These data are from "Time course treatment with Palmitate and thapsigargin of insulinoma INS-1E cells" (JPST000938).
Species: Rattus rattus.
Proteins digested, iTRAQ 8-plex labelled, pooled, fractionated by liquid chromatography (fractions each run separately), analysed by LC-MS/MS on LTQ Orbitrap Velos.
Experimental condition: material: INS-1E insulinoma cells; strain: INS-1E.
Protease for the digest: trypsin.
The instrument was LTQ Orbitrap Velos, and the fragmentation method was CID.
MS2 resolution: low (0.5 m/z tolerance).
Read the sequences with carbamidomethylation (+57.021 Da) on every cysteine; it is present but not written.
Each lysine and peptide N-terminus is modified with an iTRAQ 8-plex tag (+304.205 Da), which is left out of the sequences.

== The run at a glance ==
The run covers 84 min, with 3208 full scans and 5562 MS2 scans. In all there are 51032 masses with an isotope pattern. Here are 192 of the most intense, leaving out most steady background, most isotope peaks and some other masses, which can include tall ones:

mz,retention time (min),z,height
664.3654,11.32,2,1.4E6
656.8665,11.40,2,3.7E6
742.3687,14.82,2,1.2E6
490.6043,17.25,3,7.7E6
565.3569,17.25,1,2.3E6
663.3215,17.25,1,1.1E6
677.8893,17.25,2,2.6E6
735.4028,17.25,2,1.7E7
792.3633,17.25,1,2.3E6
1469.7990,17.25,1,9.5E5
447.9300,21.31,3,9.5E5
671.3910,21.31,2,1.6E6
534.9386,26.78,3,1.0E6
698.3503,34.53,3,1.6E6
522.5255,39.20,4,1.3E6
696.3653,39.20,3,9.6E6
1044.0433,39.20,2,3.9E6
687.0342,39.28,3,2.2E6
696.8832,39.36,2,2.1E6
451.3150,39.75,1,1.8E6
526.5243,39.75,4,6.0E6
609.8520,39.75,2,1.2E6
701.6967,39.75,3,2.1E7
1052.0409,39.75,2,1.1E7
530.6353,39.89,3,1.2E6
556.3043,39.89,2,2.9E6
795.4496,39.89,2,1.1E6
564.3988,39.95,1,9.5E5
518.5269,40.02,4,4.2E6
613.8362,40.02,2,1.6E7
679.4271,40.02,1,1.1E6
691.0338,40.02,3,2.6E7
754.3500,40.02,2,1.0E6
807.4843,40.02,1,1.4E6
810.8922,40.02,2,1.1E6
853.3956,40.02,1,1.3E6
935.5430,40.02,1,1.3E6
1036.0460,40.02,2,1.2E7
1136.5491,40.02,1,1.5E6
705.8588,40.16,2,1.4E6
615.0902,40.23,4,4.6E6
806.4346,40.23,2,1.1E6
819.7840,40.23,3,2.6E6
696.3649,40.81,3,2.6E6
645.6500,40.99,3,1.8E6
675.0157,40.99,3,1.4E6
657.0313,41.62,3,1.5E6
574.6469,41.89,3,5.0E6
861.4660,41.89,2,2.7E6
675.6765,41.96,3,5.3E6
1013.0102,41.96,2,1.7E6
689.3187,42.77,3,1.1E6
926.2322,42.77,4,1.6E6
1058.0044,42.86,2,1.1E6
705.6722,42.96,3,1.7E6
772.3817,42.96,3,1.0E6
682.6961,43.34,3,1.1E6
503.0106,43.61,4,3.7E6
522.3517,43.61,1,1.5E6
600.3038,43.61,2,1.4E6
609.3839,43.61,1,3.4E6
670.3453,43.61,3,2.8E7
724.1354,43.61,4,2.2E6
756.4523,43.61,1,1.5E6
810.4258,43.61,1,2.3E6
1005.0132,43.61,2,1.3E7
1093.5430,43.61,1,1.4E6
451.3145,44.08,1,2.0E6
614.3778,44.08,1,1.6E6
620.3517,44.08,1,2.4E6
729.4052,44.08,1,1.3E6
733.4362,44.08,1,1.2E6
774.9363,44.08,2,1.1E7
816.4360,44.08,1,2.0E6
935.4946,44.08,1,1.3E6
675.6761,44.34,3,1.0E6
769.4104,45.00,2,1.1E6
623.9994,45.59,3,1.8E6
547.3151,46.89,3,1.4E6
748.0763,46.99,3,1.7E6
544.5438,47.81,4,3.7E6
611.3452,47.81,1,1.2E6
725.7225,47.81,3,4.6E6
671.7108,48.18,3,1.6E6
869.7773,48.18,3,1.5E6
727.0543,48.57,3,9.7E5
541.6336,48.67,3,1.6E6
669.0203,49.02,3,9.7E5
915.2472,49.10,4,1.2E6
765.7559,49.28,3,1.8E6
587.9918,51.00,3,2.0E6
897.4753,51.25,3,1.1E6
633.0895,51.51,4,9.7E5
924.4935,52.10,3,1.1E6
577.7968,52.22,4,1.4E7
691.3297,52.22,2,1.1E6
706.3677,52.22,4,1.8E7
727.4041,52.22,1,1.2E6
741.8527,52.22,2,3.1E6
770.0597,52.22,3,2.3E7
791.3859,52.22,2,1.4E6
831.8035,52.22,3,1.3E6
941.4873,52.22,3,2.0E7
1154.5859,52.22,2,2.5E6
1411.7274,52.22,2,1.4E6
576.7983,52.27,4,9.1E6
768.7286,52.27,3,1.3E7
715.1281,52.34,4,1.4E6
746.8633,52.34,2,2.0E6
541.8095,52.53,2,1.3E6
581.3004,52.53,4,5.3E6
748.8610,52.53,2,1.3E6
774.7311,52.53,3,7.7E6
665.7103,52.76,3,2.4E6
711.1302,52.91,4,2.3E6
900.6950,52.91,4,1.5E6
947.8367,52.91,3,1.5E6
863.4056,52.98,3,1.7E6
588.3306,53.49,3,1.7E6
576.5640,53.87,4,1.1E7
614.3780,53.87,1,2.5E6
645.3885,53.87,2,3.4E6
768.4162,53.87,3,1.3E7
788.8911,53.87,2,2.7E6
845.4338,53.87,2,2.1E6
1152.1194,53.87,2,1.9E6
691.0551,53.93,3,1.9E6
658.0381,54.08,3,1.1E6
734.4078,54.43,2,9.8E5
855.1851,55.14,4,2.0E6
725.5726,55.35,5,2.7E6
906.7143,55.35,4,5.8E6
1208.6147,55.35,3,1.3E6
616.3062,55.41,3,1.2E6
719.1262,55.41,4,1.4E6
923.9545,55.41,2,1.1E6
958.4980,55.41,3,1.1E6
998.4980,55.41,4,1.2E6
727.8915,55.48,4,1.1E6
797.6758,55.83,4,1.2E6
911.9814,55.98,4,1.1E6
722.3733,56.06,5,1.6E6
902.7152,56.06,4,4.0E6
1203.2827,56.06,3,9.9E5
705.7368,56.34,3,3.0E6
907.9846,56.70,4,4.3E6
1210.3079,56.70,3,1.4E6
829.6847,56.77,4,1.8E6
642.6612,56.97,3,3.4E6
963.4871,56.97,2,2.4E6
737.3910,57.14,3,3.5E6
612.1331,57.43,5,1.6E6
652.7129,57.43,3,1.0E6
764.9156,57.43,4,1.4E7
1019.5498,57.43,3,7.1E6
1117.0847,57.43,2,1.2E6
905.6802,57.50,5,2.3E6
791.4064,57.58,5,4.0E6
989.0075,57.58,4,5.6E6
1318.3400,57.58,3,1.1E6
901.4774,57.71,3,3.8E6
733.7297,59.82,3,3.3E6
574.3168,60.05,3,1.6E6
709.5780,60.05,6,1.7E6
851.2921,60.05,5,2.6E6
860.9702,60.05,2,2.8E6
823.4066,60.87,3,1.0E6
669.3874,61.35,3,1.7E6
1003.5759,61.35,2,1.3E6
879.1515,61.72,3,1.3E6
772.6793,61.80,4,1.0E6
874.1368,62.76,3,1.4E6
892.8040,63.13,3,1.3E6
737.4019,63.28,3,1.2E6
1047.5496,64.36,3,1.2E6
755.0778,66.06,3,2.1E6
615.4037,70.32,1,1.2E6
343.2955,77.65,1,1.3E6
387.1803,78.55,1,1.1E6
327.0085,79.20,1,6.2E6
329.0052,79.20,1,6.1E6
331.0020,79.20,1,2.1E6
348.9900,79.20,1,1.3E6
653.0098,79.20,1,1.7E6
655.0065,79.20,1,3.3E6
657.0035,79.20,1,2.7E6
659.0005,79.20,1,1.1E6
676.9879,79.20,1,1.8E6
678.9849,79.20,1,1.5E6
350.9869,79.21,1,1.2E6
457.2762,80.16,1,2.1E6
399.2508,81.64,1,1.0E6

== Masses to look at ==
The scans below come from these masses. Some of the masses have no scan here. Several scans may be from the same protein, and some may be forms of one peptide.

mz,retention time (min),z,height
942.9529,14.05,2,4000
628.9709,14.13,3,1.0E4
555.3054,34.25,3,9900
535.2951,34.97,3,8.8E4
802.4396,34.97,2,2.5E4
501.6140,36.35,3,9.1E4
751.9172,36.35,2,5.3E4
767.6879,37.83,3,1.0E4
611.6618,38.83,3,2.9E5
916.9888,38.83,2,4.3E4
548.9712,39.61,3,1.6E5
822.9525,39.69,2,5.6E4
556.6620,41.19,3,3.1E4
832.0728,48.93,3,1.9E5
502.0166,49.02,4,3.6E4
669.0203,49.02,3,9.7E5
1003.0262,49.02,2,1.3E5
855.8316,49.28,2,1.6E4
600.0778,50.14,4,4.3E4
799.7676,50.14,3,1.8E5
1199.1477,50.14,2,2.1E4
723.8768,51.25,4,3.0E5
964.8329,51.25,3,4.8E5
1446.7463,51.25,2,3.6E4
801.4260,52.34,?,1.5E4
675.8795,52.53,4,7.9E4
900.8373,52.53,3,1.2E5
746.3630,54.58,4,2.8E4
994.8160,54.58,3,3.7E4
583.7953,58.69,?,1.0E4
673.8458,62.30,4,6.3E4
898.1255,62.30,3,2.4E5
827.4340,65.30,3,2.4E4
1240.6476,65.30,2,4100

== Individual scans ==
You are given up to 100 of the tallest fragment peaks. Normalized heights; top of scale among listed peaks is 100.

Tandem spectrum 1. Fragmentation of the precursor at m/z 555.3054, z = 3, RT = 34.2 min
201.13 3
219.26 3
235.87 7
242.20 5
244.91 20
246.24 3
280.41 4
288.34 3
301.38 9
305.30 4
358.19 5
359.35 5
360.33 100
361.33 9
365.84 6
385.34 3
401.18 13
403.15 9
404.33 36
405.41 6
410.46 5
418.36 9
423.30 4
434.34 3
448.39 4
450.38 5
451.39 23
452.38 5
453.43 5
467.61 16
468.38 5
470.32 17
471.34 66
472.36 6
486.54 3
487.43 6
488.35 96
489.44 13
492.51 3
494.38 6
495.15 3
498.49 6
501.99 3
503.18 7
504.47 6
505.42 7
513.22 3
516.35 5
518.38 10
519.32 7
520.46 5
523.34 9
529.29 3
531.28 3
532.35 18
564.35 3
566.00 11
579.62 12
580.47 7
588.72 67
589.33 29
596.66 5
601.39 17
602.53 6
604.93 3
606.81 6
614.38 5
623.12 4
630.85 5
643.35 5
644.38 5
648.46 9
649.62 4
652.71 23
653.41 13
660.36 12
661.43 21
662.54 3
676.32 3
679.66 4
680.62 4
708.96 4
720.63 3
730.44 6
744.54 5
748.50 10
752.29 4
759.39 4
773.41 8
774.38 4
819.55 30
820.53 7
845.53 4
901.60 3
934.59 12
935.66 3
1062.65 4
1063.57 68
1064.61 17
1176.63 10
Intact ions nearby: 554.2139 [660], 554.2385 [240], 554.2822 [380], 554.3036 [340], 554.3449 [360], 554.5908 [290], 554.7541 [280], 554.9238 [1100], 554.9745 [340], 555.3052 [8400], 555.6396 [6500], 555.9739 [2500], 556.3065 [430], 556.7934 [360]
Peak annotations: 451.39 is y1 +K, 588.72 is y7^2+, 471.34 is b2-H2O, 467.61 is b6^2+ or y5^2+, 452.38 is y1 M+1, 472.36 is b2-H2O M+1
Interpretation: ALLEMAEEK with a sodium ion in place of a proton (+21.982 Da); the site is not settled
Posterior probability: 0.40
Not ruled out: none close

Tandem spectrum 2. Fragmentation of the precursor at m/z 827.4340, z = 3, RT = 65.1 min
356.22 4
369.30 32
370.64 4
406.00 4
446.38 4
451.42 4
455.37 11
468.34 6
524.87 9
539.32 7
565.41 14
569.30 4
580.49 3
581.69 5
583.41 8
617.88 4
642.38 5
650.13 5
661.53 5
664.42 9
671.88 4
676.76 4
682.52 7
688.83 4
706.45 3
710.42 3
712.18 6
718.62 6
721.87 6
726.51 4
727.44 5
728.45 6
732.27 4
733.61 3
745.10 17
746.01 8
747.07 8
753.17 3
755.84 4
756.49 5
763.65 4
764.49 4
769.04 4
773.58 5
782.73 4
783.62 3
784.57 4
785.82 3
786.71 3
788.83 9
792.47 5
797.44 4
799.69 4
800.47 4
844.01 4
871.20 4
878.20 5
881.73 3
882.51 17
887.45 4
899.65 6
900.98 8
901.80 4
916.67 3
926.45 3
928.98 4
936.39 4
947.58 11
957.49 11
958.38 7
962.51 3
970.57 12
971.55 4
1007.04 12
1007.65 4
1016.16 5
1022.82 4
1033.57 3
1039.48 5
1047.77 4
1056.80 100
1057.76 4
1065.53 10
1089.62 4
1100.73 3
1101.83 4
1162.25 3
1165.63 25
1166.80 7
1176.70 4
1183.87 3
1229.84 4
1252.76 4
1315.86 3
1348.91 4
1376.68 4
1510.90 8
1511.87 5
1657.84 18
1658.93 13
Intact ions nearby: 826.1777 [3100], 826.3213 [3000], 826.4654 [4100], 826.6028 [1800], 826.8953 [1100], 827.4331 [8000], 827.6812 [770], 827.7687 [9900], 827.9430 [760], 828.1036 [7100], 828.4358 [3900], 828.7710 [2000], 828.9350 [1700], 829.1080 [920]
Peak annotations: 369.30 is y3 +PPR, 468.34 is y4 +V, 726.51 is y6 +EE, 970.57 is y8 +FP, 764.49 is y13^2+, 1165.63 is b8, 1252.76 is b9 +S, 1510.90 is b11 +EE, 1657.84 is b12 +F, 1007.04 is b15^2+ +PEE, 1056.80 is b16^2+ +V, 747.07 is b11-H2O^2+, 971.55 is y8 M+1, 1166.80 is b8 M+1, 1511.87 is b11 M+1, 1658.93 is b12 M+1
Interpretation: TSLIM(+15.99)SLVSEEFPEEVPPR
Posterior probability: 0.99
Not ruled out: none close

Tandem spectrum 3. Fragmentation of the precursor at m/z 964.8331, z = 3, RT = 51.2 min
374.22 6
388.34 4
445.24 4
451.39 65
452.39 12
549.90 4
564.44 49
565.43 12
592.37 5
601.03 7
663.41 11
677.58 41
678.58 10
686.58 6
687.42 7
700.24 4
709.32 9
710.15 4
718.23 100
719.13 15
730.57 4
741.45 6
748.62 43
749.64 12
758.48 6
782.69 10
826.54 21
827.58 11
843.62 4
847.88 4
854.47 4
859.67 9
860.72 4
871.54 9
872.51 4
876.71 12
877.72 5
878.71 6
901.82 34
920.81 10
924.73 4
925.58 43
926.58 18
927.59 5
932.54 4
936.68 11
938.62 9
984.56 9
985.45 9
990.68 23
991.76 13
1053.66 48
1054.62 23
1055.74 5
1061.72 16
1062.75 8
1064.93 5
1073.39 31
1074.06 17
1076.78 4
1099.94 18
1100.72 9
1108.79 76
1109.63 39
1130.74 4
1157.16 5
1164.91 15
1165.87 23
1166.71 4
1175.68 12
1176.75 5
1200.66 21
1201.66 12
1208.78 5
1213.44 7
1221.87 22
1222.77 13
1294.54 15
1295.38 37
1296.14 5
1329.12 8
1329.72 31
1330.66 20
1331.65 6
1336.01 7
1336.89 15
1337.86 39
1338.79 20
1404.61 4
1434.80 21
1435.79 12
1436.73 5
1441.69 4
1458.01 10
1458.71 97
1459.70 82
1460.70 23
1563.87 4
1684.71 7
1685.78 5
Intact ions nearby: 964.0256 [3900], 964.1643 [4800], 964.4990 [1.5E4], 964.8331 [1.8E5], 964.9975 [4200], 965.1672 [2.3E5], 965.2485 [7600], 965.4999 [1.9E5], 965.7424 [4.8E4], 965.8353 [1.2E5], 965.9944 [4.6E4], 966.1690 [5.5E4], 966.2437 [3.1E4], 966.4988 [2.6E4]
Peak annotations: 451.39 is y1 +K, 564.44 is y2 +L, 677.58 is y3 +L, 748.62 is y4 +A, 876.71 is y5 +Q, 990.68 is y6 +N, 1061.72 is y7 +A, 1208.78 is y8 +M(+15.99), 1337.86 is y9 +E, 1434.80 is y10 +P, 718.23 is y10^2+, 1563.87 is y11 +E, 782.69 is y11^2+, 920.81 is y13^2+ +FE, 984.56 is y14^2+ +Q, 592.37 is b3 +TGE, 663.41 is b4 +A, 826.54 is b5 +Y, 925.58 is b6 +V, 1053.66 is b7 +Q, 1200.66 is b8 +F, 1329.72 is b9 +E, 1458.71 is b10 +E, 1073.39 is b16^2+, 1108.79 is b17^2+ +A, 1221.87 is b19^2+ +LL, 730.57 is y4-H2O, 859.67 is y5-NH3, 445.24 is b2-H2O, 452.39 is y1 M+1, 565.43 is y2 M+1, 678.58 is y3 M+1, 749.64 is y4 M+1, 827.58 is b5 M+1, 860.72 is y5-NH3 M+1, 877.72 is y5 M+1, 926.58 is b6 M+1, 991.76 is y6 M+1, 1054.62 is b7 M+1, 1062.75 is y7 M+1, 1201.66 is b8 M+1, 1330.66 is b9 M+1, 1338.79 is y9 M+1, 1435.79 is y10 M+1, 1459.70 is b10 M+1
Interpretation: TGEAYVQFEEPEM(+15.99)ANQALLK
Posterior probability: 0.99
Not ruled out: none close

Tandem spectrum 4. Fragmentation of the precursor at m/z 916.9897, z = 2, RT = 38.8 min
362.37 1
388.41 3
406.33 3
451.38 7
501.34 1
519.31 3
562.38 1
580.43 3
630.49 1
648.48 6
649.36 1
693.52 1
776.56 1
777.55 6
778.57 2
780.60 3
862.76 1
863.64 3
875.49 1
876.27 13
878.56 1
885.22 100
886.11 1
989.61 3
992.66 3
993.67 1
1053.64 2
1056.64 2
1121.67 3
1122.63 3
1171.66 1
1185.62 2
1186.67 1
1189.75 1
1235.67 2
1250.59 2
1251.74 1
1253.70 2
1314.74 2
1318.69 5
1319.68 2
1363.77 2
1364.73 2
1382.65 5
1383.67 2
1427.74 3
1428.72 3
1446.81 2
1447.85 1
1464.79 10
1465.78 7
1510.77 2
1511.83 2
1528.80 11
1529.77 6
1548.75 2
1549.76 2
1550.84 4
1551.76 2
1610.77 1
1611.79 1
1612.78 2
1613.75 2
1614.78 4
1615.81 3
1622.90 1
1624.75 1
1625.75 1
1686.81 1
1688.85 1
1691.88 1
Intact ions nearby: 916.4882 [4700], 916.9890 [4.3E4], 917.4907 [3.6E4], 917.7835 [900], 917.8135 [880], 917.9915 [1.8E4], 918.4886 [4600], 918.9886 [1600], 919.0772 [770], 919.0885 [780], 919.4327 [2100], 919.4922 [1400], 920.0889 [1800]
Peak annotations: 451.38 is y1 +K, 580.43 is y2 +E, 780.60 is y4 +SL, 1185.62 is y7 +EEM(+15.99), 1314.74 is y8 +E, 1427.74 is y9 +L, 406.33 is b1 +T, 519.31 is b2 +L, 648.48 is b3 +E, 777.55 is b4 +E, 1053.64 is b6 +EM(+15.99), 1382.65 is b9 +SLE, 1122.63 is b7-H2O, 1364.73 is b9-H2O, 649.36 is b3 M+1, 778.57 is b4 M+1, 1186.67 is y7 M+1, 1383.67 is b9 M+1, 1428.72 is y9 M+1
Interpretation: TLEEEM(+15.99)SLEK
Posterior probability: 0.99
Not ruled out: none close

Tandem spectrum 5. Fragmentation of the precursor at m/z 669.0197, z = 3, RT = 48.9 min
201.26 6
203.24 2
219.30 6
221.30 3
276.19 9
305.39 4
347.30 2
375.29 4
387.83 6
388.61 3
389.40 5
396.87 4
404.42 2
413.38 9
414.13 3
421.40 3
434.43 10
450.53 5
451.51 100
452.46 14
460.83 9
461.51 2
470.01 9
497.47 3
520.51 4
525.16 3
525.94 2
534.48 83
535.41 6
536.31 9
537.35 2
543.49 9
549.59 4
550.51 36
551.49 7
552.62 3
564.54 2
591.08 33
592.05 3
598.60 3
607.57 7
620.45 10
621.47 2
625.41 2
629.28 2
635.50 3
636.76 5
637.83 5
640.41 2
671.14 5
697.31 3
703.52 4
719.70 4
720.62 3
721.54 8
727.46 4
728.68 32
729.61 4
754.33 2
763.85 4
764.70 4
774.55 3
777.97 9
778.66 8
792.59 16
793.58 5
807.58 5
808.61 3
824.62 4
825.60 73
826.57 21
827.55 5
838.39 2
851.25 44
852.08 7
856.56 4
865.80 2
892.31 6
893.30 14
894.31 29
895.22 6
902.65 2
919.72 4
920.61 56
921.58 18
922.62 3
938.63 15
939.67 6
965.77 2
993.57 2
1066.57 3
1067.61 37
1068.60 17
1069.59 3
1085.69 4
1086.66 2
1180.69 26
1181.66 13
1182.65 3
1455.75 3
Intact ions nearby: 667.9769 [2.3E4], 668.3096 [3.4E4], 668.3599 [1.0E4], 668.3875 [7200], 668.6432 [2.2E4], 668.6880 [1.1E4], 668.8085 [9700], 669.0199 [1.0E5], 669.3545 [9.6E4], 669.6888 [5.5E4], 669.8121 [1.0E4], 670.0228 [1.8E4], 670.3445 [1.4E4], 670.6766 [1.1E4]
Peak annotations: 451.51 is y1 +K, 550.51 is y2 +V, 825.60 is y4 +CD, 413.38 is y4^2+, 938.63 is y5 +L, 470.01 is y5^2+, 1085.69 is y6 +F, 543.49 is y6^2+, 607.57 is y7^2+ +Q, 620.45 is b3 +EGE, 721.54 is b4 +T, 792.59 is b5 +A, 920.61 is b6 +Q, 460.83 is b6^2+, 1067.61 is b7 +F, 534.48 is b7^2+, 1180.69 is b8 +L, 591.08 is b8^2+, 1455.75 is b10 +CD, 728.68 is b10^2+, 807.58 is y4-H2O, 703.52 is b4-H2O, 774.55 is b5-H2O, 434.43 is b1 or y1-NH3, 452.46 is y1 M+1, 551.49 is y2 M+1, 621.47 is b3 M+1, 793.58 is b5 M+1, 826.57 is y4 M+1, 939.67 is y5 M+1, 1068.60 is b7 M+1, 1086.66 is y6 M+1, 1181.66 is b8 M+1
Interpretation: EGETAQFLCDVK
Posterior probability: 0.99
Not ruled out: none close

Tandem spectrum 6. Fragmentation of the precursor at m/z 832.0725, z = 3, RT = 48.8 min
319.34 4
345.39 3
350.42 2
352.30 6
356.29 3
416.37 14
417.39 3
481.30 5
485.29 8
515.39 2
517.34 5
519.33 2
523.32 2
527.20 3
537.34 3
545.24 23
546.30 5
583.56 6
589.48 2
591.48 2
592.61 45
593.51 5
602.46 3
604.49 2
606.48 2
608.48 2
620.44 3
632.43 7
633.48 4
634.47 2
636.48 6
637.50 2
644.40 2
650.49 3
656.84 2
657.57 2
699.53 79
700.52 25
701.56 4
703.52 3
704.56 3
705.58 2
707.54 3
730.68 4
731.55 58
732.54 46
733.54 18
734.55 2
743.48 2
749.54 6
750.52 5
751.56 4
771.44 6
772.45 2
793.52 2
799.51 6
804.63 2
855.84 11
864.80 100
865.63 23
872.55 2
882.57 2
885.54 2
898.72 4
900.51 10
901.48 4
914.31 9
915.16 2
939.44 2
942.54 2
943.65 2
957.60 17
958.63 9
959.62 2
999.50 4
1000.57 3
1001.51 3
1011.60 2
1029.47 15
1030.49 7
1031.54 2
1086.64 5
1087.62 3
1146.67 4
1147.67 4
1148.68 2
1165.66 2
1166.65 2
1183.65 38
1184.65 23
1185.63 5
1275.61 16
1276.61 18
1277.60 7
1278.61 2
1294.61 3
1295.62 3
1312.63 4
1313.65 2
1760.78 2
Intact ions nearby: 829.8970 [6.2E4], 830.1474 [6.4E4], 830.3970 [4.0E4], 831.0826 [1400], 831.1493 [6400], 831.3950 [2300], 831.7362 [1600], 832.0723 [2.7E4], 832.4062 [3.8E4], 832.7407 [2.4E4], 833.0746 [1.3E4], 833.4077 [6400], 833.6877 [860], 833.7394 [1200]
Peak annotations: none
Interpretation: not identified

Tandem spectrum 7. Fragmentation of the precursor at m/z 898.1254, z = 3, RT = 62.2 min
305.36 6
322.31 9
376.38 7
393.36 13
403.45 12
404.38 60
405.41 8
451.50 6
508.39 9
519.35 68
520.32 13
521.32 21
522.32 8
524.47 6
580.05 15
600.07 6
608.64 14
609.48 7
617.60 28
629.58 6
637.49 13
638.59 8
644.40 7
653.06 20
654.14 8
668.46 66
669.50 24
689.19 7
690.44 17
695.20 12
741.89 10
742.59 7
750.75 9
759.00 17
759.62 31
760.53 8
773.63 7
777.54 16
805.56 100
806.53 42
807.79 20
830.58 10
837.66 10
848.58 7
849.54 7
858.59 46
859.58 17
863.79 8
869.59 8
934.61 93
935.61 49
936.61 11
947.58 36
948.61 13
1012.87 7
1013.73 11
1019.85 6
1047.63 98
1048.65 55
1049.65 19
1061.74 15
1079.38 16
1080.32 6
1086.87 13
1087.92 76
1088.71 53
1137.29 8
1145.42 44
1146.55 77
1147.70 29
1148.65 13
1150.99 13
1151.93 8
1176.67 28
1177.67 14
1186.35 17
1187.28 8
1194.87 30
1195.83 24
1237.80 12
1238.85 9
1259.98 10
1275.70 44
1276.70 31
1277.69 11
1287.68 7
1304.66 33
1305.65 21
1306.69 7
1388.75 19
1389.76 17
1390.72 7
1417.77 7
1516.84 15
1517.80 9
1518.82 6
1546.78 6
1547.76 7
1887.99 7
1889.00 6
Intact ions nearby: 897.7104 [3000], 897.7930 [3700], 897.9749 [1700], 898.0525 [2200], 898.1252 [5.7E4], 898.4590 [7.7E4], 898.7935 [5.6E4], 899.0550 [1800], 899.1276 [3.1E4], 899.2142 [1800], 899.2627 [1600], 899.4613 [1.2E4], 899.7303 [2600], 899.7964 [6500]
Peak annotations: 322.31 is y2 +FR, 393.36 is y3 +A, 521.32 is y4 +Q, 668.46 is y5 +F, 805.56 is y6 +H, 403.45 is y6^2+, 934.61 is y7 +E, 1047.63 is y8 +L, 524.47 is y8^2+, 1146.55 is y9 +V, 1275.70 is y10 +E, 1388.75 is y11 +L, 695.20 is y11^2+, 1516.84 is y13 +GA, 759.00 is y13^2+, 1087.92 is y20^2+, 1145.42 is y21^2+ +N(+0.98), 404.38 is b1 +V, 519.35 is b2 +N(+0.98), 690.44 is b4 +GN, 777.54 is b5 +S, 947.58 is b7 +VA, 1061.74 is b8 +N, 1176.67 is b9 +D, 617.60 is b10^2+ +G, 1304.66 is b11 +A, 653.06 is b11^2+, 1417.77 is b12 +L, 1546.78 is b13 +E, 1887.99 is b16 +VLE, 1086.87 is b18^2+ +HF, 1150.99 is b19^2+ +Q, 1186.35 is b20^2+ +A, 1259.98 is b21^2+ +F, 305.36 is y2-NH3, 858.59 is b6-H2O, 1287.68 is b11-NH3, 376.38 is a1, 848.58 is a6, 405.41 is b1 M+1, 520.32 is b2 M+1, 522.32 is y4 M+1, 669.50 is y5 M+1, 806.53 is y6 M+1, 859.58 is b6-H2O M+1, 935.61 is y7 M+1, 948.61 is b7 M+1, 1048.65 is y8 M+1, 1147.70 is y9 M+1, 1177.67 is b9 M+1, 1276.70 is y10 M+1, 1305.65 is b11 M+1, 1389.76 is y11 M+1, 1517.80 is y13 M+1, 1547.76 is b13 M+1, 1889.00 is b16 M+1
Interpretation: VN(+0.98)GNSVANDGALEVLEHFQAFR
Posterior probability: 0.90
Not ruled out: VNGN(+0.98)SVANDGALEVLEHFQAFR 0.05
These differ only in where the modification sits.

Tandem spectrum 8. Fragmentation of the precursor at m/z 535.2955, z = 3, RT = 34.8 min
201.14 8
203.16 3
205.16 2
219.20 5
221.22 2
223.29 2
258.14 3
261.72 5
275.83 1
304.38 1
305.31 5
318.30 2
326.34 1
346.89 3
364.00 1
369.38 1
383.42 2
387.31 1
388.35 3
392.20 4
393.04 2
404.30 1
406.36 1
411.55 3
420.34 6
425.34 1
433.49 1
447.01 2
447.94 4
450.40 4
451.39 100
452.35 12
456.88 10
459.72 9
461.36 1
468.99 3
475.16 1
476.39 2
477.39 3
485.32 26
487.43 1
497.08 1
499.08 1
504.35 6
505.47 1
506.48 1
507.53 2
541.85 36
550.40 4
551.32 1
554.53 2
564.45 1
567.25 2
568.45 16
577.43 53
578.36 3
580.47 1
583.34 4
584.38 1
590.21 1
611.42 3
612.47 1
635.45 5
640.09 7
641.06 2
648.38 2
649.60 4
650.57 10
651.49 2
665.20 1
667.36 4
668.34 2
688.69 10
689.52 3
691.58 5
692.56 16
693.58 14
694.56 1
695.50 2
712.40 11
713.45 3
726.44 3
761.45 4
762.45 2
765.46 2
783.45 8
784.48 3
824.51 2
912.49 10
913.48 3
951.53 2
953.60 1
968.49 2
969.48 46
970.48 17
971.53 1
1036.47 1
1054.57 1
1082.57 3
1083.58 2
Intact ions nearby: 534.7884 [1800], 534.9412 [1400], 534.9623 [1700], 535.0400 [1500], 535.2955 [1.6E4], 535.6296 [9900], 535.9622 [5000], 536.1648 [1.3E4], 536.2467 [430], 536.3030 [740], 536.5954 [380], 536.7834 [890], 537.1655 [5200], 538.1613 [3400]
Peak annotations: 451.39 is y1 +K, 261.72 is y2^2+ +A, 635.45 is y3 +I, 692.56 is y4 +G, 346.89 is y4^2+, 411.55 is y5^2+ +E, 447.01 is y6^2+ +A, 420.34 is b1 +D, 583.34 is b2 +Y, 712.40 is b3 +E, 783.45 is b4 +A, 912.49 is b5 +E, 456.88 is b5^2+, 969.48 is b6 +G, 485.32 is b6^2+, 1082.57 is b7 +I, 541.85 is b7^2+, 577.43 is b8^2+ +A, 504.35 is y2-H2O, 765.46 is b4-H2O, 951.53 is b6-H2O, 568.45 is b8-H2O^2+, 452.35 is y1 M+1, 505.47 is y2-H2O M+1, 584.38 is b2 M+1, 713.45 is b3 M+1, 784.48 is b4 M+1, 913.48 is b5 M+1, 970.48 is b6 M+1, 1083.58 is b7 M+1
Interpretation: DYEAEGIAK
Posterior probability: 0.99
Not ruled out: none close

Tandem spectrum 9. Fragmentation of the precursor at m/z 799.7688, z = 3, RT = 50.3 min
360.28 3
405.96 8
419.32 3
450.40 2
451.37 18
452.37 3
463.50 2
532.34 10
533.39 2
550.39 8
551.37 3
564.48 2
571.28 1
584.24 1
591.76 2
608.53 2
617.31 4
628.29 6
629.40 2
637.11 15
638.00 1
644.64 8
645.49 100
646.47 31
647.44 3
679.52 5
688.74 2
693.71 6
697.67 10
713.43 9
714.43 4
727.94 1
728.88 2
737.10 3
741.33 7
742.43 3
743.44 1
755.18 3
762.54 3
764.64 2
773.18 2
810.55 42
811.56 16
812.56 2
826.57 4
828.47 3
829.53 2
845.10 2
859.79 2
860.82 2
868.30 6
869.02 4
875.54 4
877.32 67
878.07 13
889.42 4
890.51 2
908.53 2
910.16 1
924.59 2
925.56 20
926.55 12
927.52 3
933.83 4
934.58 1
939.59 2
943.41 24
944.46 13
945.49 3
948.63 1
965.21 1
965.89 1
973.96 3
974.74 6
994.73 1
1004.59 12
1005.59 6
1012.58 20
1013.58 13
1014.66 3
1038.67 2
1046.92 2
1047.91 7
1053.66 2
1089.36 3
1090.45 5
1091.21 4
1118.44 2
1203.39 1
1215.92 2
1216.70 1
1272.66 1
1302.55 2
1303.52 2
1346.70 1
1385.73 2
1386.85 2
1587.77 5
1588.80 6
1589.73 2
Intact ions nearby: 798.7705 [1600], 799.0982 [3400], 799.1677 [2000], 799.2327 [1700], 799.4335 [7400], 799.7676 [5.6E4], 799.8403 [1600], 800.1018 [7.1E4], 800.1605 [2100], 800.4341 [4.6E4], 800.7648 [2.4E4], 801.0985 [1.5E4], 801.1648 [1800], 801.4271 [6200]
Peak annotations: 451.37 is y1 +K, 550.39 is y2 +V, 713.43 is y3 +Y, 810.55 is y4 +P, 405.96 is y4^2+, 925.56 is y5 +D, 1012.58 is y6 +S, 697.67 is y10^2+, 755.18 is y11^2+ +D, 828.47 is y12^2+ +M(+15.99), 877.32 is y13^2+ +P, 419.32 is b1 +N, 532.34 is b2 +L, 645.49 is b3 +I, 889.42 is b5 +PM(+15.99), 1004.59 is b6 +D, 1272.66 is b9 +PNG, 637.11 is b9^2+, 1385.73 is b10 +L, 737.10 is b11^2+ +S, 1587.77 is b12 +D, 973.96 is b15^2+ +PYV, 452.37 is y1 M+1, 533.39 is b2 M+1, 551.37 is y2 M+1, 646.47 is b3 M+1, 714.43 is y3 M+1, 811.56 is y4 M+1, 890.51 is b5 M+1, 926.55 is y5 M+1, 1005.59 is b6 M+1, 1013.58 is y6 M+1, 1386.85 is b10 M+1, 1588.80 is b12 M+1
Interpretation: NLIPM(+15.99)DPNGLSDPYVK
Posterior probability: 0.99
Not ruled out: none close

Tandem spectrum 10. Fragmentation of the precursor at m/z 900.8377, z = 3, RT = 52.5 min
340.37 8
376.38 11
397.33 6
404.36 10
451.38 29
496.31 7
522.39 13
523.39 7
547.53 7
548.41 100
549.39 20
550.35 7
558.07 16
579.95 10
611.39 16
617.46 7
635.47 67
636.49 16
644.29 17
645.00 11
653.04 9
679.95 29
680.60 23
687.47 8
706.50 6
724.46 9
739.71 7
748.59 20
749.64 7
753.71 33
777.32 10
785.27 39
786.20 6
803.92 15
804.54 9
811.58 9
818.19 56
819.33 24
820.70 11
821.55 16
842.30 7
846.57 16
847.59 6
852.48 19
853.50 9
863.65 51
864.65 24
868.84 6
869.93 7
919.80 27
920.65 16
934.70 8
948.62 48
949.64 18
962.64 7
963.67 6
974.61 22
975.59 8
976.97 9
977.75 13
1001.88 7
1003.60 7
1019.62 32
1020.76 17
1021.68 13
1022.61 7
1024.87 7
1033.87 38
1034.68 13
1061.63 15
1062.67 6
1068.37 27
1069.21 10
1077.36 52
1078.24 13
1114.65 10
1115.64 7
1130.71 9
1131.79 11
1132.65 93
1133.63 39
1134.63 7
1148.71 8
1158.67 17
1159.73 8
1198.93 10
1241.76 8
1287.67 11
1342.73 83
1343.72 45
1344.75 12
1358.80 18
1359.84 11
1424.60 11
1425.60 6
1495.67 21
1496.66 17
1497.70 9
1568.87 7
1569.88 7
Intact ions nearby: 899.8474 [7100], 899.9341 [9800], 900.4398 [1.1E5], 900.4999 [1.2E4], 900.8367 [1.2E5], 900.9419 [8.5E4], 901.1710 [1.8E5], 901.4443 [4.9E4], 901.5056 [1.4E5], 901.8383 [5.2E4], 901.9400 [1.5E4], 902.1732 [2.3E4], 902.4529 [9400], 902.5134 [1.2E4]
Peak annotations: 451.38 is y1 +K, 548.41 is y2 +P, 635.47 is y3 +S, 748.59 is y4 +I, 863.65 is y5 +D, 962.64 is y6 +V, 1019.62 is y7 +G, 1148.71 is y8 +E, 1358.80 is y10 +PL, 679.95 is y10^2+, 1568.87 is y12 +PL, 785.27 is y12^2+, 820.70 is y13^2+ +A, 404.36 is b1 +V, 974.61 is b7, 1061.63 is b8 +S, 1132.65 is b9 +A, 1342.73 is b11 +PL, 777.32 is b13^2+ +PL, 869.93 is b15^2+ +EG, 976.97 is b17^2+ +VD, 1033.87 is b18^2+ +I, 1077.36 is b19^2+ +S, 617.46 is y3-H2O, 1130.71 is y8-H2O, 811.58 is y13-H2O^2+, 1114.65 is b9-H2O, 1068.37 is b19-H2O^2+, 376.38 is a1, 846.57 is b6 or y5-NH3, 549.39 is y2 M+1, 636.49 is y3 M+1, 749.64 is y4 M+1, 864.65 is y5 M+1, 975.59 is b7 M+1, 1020.76 is y7 M+1, 1062.67 is b8 M+1, 1133.63 is b9 M+1, 1343.72 is b11 M+1, 1359.84 is y10 M+1, 1569.88 is y12 M+1
Interpretation: VAENGAQSAPLPLEGVDISPK
Posterior probability: 0.99
Not ruled out: none close

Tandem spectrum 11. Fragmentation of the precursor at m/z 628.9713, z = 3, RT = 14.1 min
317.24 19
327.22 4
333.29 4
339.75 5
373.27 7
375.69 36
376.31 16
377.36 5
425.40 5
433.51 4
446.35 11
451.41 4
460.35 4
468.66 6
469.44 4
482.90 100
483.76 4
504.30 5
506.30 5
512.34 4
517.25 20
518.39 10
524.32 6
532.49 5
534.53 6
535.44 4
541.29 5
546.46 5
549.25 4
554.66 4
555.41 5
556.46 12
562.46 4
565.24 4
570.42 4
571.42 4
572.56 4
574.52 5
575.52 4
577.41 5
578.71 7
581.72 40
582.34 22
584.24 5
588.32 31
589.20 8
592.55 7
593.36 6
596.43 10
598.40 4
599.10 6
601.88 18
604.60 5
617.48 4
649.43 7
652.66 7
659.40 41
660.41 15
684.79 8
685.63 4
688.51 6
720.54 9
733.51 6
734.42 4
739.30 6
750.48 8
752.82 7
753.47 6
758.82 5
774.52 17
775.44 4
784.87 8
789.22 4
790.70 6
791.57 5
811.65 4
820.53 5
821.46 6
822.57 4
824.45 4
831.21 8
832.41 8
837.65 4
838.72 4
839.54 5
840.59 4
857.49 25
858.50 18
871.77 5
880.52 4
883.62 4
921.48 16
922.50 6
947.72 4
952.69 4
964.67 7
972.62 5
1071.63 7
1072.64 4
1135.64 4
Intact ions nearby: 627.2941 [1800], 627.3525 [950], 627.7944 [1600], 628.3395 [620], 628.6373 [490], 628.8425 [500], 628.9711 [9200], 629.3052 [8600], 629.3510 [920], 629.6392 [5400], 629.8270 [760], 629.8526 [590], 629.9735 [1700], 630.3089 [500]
Peak annotations: 317.24 is y3 +AAR, 446.35 is y4 +E, 517.25 is y5 +A, 588.32 is y6 +A, 659.40 is y7 +A, 774.52 is y8 +D, 921.48 is y9 +M(+15.99), 1135.64 is y11 +VD, 750.48 is b4, 375.69 is b4^2+, 482.90 is b6^2+ +VD, 556.46 is b7^2+ +M(+15.99), 720.54 is b11^2+, 589.20 is y6 M+1, 660.41 is y7 M+1, 775.44 is y8 M+1, 922.50 is y9 M+1
Interpretation: SRSDVDM(+15.99)DAAAEAAR
Posterior probability: 0.99
Not ruled out: none close

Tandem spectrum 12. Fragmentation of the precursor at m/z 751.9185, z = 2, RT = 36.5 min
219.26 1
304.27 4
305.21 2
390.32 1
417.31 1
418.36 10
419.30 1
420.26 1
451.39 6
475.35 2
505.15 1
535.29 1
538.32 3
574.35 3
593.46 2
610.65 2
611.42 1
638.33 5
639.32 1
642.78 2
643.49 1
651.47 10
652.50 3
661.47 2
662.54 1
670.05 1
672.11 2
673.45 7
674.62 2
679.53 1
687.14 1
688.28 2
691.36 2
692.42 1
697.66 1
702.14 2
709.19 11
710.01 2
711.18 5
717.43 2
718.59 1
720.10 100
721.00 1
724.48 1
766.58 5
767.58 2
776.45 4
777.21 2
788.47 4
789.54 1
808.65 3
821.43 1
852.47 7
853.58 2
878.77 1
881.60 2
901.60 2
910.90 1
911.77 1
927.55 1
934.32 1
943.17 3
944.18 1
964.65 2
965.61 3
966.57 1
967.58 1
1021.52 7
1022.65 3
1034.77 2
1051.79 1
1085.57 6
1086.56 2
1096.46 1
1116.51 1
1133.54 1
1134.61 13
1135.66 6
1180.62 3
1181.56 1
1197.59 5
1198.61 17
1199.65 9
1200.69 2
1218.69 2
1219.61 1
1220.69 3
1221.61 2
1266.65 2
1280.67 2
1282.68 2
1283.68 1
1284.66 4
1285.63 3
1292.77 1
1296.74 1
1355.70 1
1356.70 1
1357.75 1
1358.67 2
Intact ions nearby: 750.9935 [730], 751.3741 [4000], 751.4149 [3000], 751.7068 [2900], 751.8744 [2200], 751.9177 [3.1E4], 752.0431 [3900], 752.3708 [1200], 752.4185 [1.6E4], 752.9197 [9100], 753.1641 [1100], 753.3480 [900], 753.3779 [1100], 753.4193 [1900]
Peak annotations: 451.39 is y1 +K, 538.32 is y2 +S, 651.47 is y3 +L, 766.58 is y4 +D, 881.60 is y5 +D, 1085.57 is y7 +GM(+15.99), 418.36 is b1 +L, 852.47 is b5, 965.61 is b6 +L, 419.30 is b1 M+1, 652.50 is y3 M+1, 767.58 is y4 M+1, 853.58 is b5 M+1, 966.57 is b6 M+1, 1086.56 is y7 M+1
Interpretation: LGM(+15.99)DDLSK
Posterior probability: 0.90
Not ruled out: none close

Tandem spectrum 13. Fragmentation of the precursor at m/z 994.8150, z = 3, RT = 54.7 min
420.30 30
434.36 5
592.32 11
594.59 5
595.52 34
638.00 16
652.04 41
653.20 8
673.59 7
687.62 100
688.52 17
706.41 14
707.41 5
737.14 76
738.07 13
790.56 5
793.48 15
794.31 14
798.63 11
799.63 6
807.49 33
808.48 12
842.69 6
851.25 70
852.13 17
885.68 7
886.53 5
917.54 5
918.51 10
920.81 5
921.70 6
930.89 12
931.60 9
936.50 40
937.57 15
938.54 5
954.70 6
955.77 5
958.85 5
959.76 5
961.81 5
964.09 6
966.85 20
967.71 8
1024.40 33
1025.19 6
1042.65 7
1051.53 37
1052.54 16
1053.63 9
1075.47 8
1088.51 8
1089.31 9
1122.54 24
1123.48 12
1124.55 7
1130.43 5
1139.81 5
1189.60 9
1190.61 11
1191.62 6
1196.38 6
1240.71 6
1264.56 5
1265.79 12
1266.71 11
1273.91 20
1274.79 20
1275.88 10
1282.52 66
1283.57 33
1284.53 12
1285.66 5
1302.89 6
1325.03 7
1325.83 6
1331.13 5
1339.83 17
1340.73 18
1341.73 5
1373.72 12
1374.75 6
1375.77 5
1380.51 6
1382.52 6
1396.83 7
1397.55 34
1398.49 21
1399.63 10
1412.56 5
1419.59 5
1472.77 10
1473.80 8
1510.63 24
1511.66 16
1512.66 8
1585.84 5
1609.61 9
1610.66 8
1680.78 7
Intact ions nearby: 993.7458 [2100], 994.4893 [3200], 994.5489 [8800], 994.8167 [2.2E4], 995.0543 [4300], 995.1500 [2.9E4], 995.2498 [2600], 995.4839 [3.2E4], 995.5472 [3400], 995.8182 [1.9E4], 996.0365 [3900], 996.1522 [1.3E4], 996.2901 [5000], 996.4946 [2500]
Peak annotations: 434.36 is y3 +VCR, 592.32 is y5 +SA, 706.41 is y6 +N, 807.49 is y7 +T, 936.50 is y8 +E, 1051.53 is y9 +D, 1122.54 is y10 +A, 1282.52 is y11 +C, 1397.55 is y12 +D, 1510.63 is y13 +L, 1609.61 is y14 +V, 1680.78 is y15 +A, 954.70 is y17^2+ +NL, 420.30 is b1 +D, 1189.60 is b7, 595.52 is b7^2+, 1302.89 is b8 +L, 652.04 is b8^2+, 1373.72 is b9 +A, 687.62 is b9^2+, 1472.77 is b10 +V, 737.14 is b10^2+, 1585.84 is b11 +L, 793.48 is b11^2+, 851.25 is b12^2+ +D, 930.89 is b13^2+ +C, 966.85 is b14^2+ +A, 1024.40 is b15^2+ +D, 1088.51 is b16^2+ +E, 918.51 is y8-H2O, 1264.56 is y11-H2O, 707.41 is y6 M+1, 808.48 is y7 M+1, 937.57 is y8 M+1, 1052.54 is y9 M+1, 1123.48 is y10 M+1, 1283.57 is y11 M+1, 1374.75 is b9 M+1, 1398.49 is y12 M+1, 1473.80 is b10 M+1, 1511.66 is y13 M+1, 1610.66 is y14 M+1
Interpretation: DW(+31.99)RPALNLAVLDCADETNSAVCR
Posterior probability: 0.85
Not ruled out: none close

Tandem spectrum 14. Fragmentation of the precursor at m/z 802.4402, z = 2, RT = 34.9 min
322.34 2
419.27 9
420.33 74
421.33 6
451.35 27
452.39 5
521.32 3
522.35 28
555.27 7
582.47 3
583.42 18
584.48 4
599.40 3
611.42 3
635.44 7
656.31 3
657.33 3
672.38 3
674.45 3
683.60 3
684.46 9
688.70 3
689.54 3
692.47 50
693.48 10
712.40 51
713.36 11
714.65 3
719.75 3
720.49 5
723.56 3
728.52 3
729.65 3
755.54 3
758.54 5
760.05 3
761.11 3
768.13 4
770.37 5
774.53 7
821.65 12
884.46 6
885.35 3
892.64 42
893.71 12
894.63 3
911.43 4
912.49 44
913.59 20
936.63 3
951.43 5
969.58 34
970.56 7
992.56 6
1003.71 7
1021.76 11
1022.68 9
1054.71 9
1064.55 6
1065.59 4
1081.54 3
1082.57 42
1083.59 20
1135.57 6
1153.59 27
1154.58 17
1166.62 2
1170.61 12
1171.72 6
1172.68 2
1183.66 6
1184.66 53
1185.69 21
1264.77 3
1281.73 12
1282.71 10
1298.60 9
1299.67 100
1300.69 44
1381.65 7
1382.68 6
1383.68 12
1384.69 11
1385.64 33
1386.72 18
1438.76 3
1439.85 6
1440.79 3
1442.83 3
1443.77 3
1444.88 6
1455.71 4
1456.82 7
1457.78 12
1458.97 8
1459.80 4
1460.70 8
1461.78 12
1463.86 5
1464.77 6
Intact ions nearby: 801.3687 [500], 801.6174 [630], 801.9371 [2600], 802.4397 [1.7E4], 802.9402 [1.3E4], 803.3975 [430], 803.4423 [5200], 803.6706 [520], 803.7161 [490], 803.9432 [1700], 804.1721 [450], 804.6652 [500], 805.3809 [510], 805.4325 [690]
The same neutral mass as scan 8, at another charge and at about the same time. Shared peaks include that scan's b2, b3, b5, b6, b7, y1, y3 and y4.
Peak annotations: 451.35 is y1 +K, 522.35 is y2 +A, 635.44 is y3 +I, 692.47 is y4 +G, 821.65 is y5 +E, 892.64 is y6 +A, 1021.76 is y7 +E, 1184.66 is y8 +Y, 420.33 is b1 +D, 583.42 is b2 +Y, 712.40 is b3 +E, 912.49 is b5 +AE, 969.58 is b6 +G, 1082.57 is b7 +I, 1153.59 is b8 +A, 674.45 is y4-H2O, 1003.71 is y7-H2O, 1166.62 is y8-H2O, 951.43 is b6-H2O, 1064.55 is b7-H2O, 1135.57 is b8-H2O, 555.27 is a2, 684.46 is a3, 884.46 is a5, 421.33 is b1 M+1, 452.39 is y1 M+1, 584.48 is b2 M+1, 693.48 is y4 M+1, 713.36 is b3 M+1, 893.71 is y6 M+1, 913.59 is b5 M+1, 970.56 is b6 M+1, 1022.68 is y7 M+1, 1065.59 is b7-H2O M+1, 1083.59 is b7 M+1, 1154.58 is b8 M+1, 1185.69 is y8 M+1
Interpretation: DYEAEGIAK
Posterior probability: 0.99
Not ruled out: none close

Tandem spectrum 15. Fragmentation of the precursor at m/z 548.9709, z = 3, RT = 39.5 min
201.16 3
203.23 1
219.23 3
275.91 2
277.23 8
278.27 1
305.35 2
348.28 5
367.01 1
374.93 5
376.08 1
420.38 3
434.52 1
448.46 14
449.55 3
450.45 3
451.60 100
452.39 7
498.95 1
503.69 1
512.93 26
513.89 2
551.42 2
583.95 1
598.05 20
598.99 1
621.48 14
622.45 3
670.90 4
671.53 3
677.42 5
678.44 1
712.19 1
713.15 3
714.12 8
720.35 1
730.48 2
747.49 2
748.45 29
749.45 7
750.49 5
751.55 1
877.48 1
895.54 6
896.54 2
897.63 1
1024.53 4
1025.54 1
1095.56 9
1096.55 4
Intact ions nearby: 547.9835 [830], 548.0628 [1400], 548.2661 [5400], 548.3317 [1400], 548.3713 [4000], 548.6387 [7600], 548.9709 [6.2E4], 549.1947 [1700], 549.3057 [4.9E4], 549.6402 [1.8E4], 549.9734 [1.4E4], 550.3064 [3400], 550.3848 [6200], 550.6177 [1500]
Peak annotations: 451.60 is y1 +K, 275.91 is y2^2+ +V, 621.48 is y3 +A, 420.38 is b1 +D, 677.42 is b3 +QE, 748.45 is b4 +A, 374.93 is b4^2+, 895.54 is b5 +F, 448.46 is b5^2+, 1024.53 is b6 +E, 512.93 is b6^2+, 1095.56 is b7 +A, 598.05 is b8^2+ +V, 622.45 is y3 M+1, 678.44 is b3 M+1, 749.45 is b4 M+1, 896.54 is b5 M+1, 1025.54 is b6 M+1, 1096.55 is b7 M+1
Interpretation: DQEAFEAVK
Posterior probability: 0.99
Not ruled out: none close

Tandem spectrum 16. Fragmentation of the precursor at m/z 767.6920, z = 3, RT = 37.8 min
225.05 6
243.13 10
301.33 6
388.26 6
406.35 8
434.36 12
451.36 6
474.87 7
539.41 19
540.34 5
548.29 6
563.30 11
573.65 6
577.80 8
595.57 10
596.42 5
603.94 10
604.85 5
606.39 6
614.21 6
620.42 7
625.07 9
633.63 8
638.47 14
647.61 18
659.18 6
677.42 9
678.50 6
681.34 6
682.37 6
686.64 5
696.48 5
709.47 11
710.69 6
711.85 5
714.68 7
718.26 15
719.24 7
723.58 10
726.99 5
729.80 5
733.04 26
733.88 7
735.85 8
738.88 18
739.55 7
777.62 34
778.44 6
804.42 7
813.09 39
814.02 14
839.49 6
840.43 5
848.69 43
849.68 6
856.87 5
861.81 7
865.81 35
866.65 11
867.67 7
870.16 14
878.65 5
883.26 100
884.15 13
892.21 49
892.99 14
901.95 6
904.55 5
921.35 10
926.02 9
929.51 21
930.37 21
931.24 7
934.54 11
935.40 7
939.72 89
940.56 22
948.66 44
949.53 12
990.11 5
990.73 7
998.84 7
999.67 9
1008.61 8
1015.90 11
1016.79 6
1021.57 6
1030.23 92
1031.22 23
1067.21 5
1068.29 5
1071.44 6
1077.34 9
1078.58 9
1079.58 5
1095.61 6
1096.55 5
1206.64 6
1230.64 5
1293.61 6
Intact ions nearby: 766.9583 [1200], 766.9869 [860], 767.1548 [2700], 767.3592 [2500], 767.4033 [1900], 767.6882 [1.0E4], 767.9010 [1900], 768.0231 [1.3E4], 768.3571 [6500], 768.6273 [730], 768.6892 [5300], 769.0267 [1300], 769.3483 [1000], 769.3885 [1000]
Peak annotations: 243.13 is y2 +HS, 606.39 is y5 +SLY, 1008.61 is y9, 1095.61 is y10 +S, 548.29 is y10^2+, 870.16 is y15^2+, 934.54 is y16^2+ +E, 434.36 is b1 +E, 563.30 is b2 +E, 1077.34 is b6, 1293.61 is b8 +ES, 647.61 is b8^2+, 777.62 is b10^2+ +PY, 848.69 is b12^2+ +AA, 892.21 is b13^2+ +S, 1030.23 is b15^2+ +LY, 733.04 is b16^3+ +H, 225.05 is y2-H2O, 388.26 is y3-H2O, 930.37 is b5-H2O, 638.47 is b8-H2O^2+, 939.72 is b14-H2O^2+, 406.35 is y3 or a1, 539.41 is b6^2+ or y10-H2O^2+, 603.94 is b7^2+ or y11-H2O^2+, 813.09 is y14^2+ or b11^2+, 883.26 is b13-H2O^2+ or b13-NH3^2+, 948.66 is b14^2+ or b5, 931.24 is b5-H2O M+1
Interpretation: EENRDEESPYAASLYHS
Posterior probability: 0.98
Not ruled out: none close

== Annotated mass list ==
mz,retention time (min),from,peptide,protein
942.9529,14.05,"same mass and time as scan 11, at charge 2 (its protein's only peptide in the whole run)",SRSDVDM(+15.99)DAAAEAAR,Arhgef11 (rests on one peptide)
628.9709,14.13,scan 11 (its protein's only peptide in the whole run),SRSDVDM(+15.99)DAAAEAAR,Arhgef11 (rests on one peptide)
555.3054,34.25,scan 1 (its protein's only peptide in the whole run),"ALLEMAEEK, carrying a sodium ion in place of a proton (+21.982 Da) at an undetermined site (only a guess)","Txlna, if the peptide is right (rests on one peptide)"
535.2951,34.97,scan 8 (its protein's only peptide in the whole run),DYEAEGIAK,Mccc2 (rests on one peptide)
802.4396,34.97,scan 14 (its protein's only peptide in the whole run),DYEAEGIAK,Mccc2 (rests on one peptide)
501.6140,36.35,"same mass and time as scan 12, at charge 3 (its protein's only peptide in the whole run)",LGM(+15.99)DDLSK,Pds5b (rests on one peptide)
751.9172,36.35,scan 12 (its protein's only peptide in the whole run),LGM(+15.99)DDLSK,Pds5b (rests on one peptide)
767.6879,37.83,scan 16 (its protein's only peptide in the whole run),EENRDEESPYAASLYHS,Lysmd2 (rests on one peptide)
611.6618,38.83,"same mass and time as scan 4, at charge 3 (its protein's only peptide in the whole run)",TLEEEM(+15.99)SLEK,Synj1 (rests on one peptide)
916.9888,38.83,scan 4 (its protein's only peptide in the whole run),TLEEEM(+15.99)SLEK,Synj1 (rests on one peptide)
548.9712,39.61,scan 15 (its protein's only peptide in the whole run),DQEAFEAVK,Smc2 (rests on one peptide)
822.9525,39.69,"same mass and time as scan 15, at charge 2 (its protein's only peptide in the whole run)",DQEAFEAVK,Smc2 (rests on one peptide)
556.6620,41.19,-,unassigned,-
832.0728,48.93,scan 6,unassigned,-
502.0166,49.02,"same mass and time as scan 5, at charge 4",EGETAQFLCDVK,Aip
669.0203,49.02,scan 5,EGETAQFLCDVK,Aip
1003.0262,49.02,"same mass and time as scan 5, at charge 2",EGETAQFLCDVK,Aip
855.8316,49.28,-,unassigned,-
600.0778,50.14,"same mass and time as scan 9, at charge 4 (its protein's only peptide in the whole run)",NLIPM(+15.99)DPNGLSDPYVK,Prkca (or a close relative) (rests on one peptide)
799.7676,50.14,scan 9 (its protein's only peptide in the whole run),NLIPM(+15.99)DPNGLSDPYVK,Prkca (or a close relative) (rests on one peptide)
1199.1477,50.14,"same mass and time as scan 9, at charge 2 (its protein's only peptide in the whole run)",NLIPM(+15.99)DPNGLSDPYVK,Prkca (or a close relative) (rests on one peptide)
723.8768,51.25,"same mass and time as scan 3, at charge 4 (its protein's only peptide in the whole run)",TGEAYVQFEEPEM(+15.99)ANQALLK,Grsf1 (rests on one peptide)
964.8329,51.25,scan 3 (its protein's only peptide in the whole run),TGEAYVQFEEPEM(+15.99)ANQALLK,Grsf1 (rests on one peptide)
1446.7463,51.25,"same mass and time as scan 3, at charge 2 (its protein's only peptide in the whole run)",TGEAYVQFEEPEM(+15.99)ANQALLK,Grsf1 (rests on one peptide)
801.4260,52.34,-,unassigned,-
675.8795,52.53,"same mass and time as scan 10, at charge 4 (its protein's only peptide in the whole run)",VAENGAQSAPLPLEGVDISPK,Fkbp4 (rests on one peptide)
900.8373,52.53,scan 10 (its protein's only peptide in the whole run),VAENGAQSAPLPLEGVDISPK,Fkbp4 (rests on one peptide)
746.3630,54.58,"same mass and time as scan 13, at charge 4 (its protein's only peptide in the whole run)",DW(+31.99)RPALNLAVLDCADETNSAVCR,Qsox1 (rests on one peptide)
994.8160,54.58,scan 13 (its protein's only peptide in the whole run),DW(+31.99)RPALNLAVLDCADETNSAVCR,Qsox1 (rests on one peptide)
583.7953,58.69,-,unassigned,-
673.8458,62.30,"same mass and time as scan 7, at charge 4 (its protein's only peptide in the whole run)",VN(+0.98)GNSVANDGALEVLEHFQAFR (site uncertain),Prex1 (rests on one peptide)
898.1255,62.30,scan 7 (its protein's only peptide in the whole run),VN(+0.98)GNSVANDGALEVLEHFQAFR (site uncertain),Prex1 (rests on one peptide)
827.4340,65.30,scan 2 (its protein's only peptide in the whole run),TSLIM(+15.99)SLVSEEFPEEVPPR,Rhot1 (rests on one peptide)
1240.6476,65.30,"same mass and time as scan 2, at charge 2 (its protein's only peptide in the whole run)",TSLIM(+15.99)SLVSEEFPEEVPPR,Rhot1 (rests on one peptide)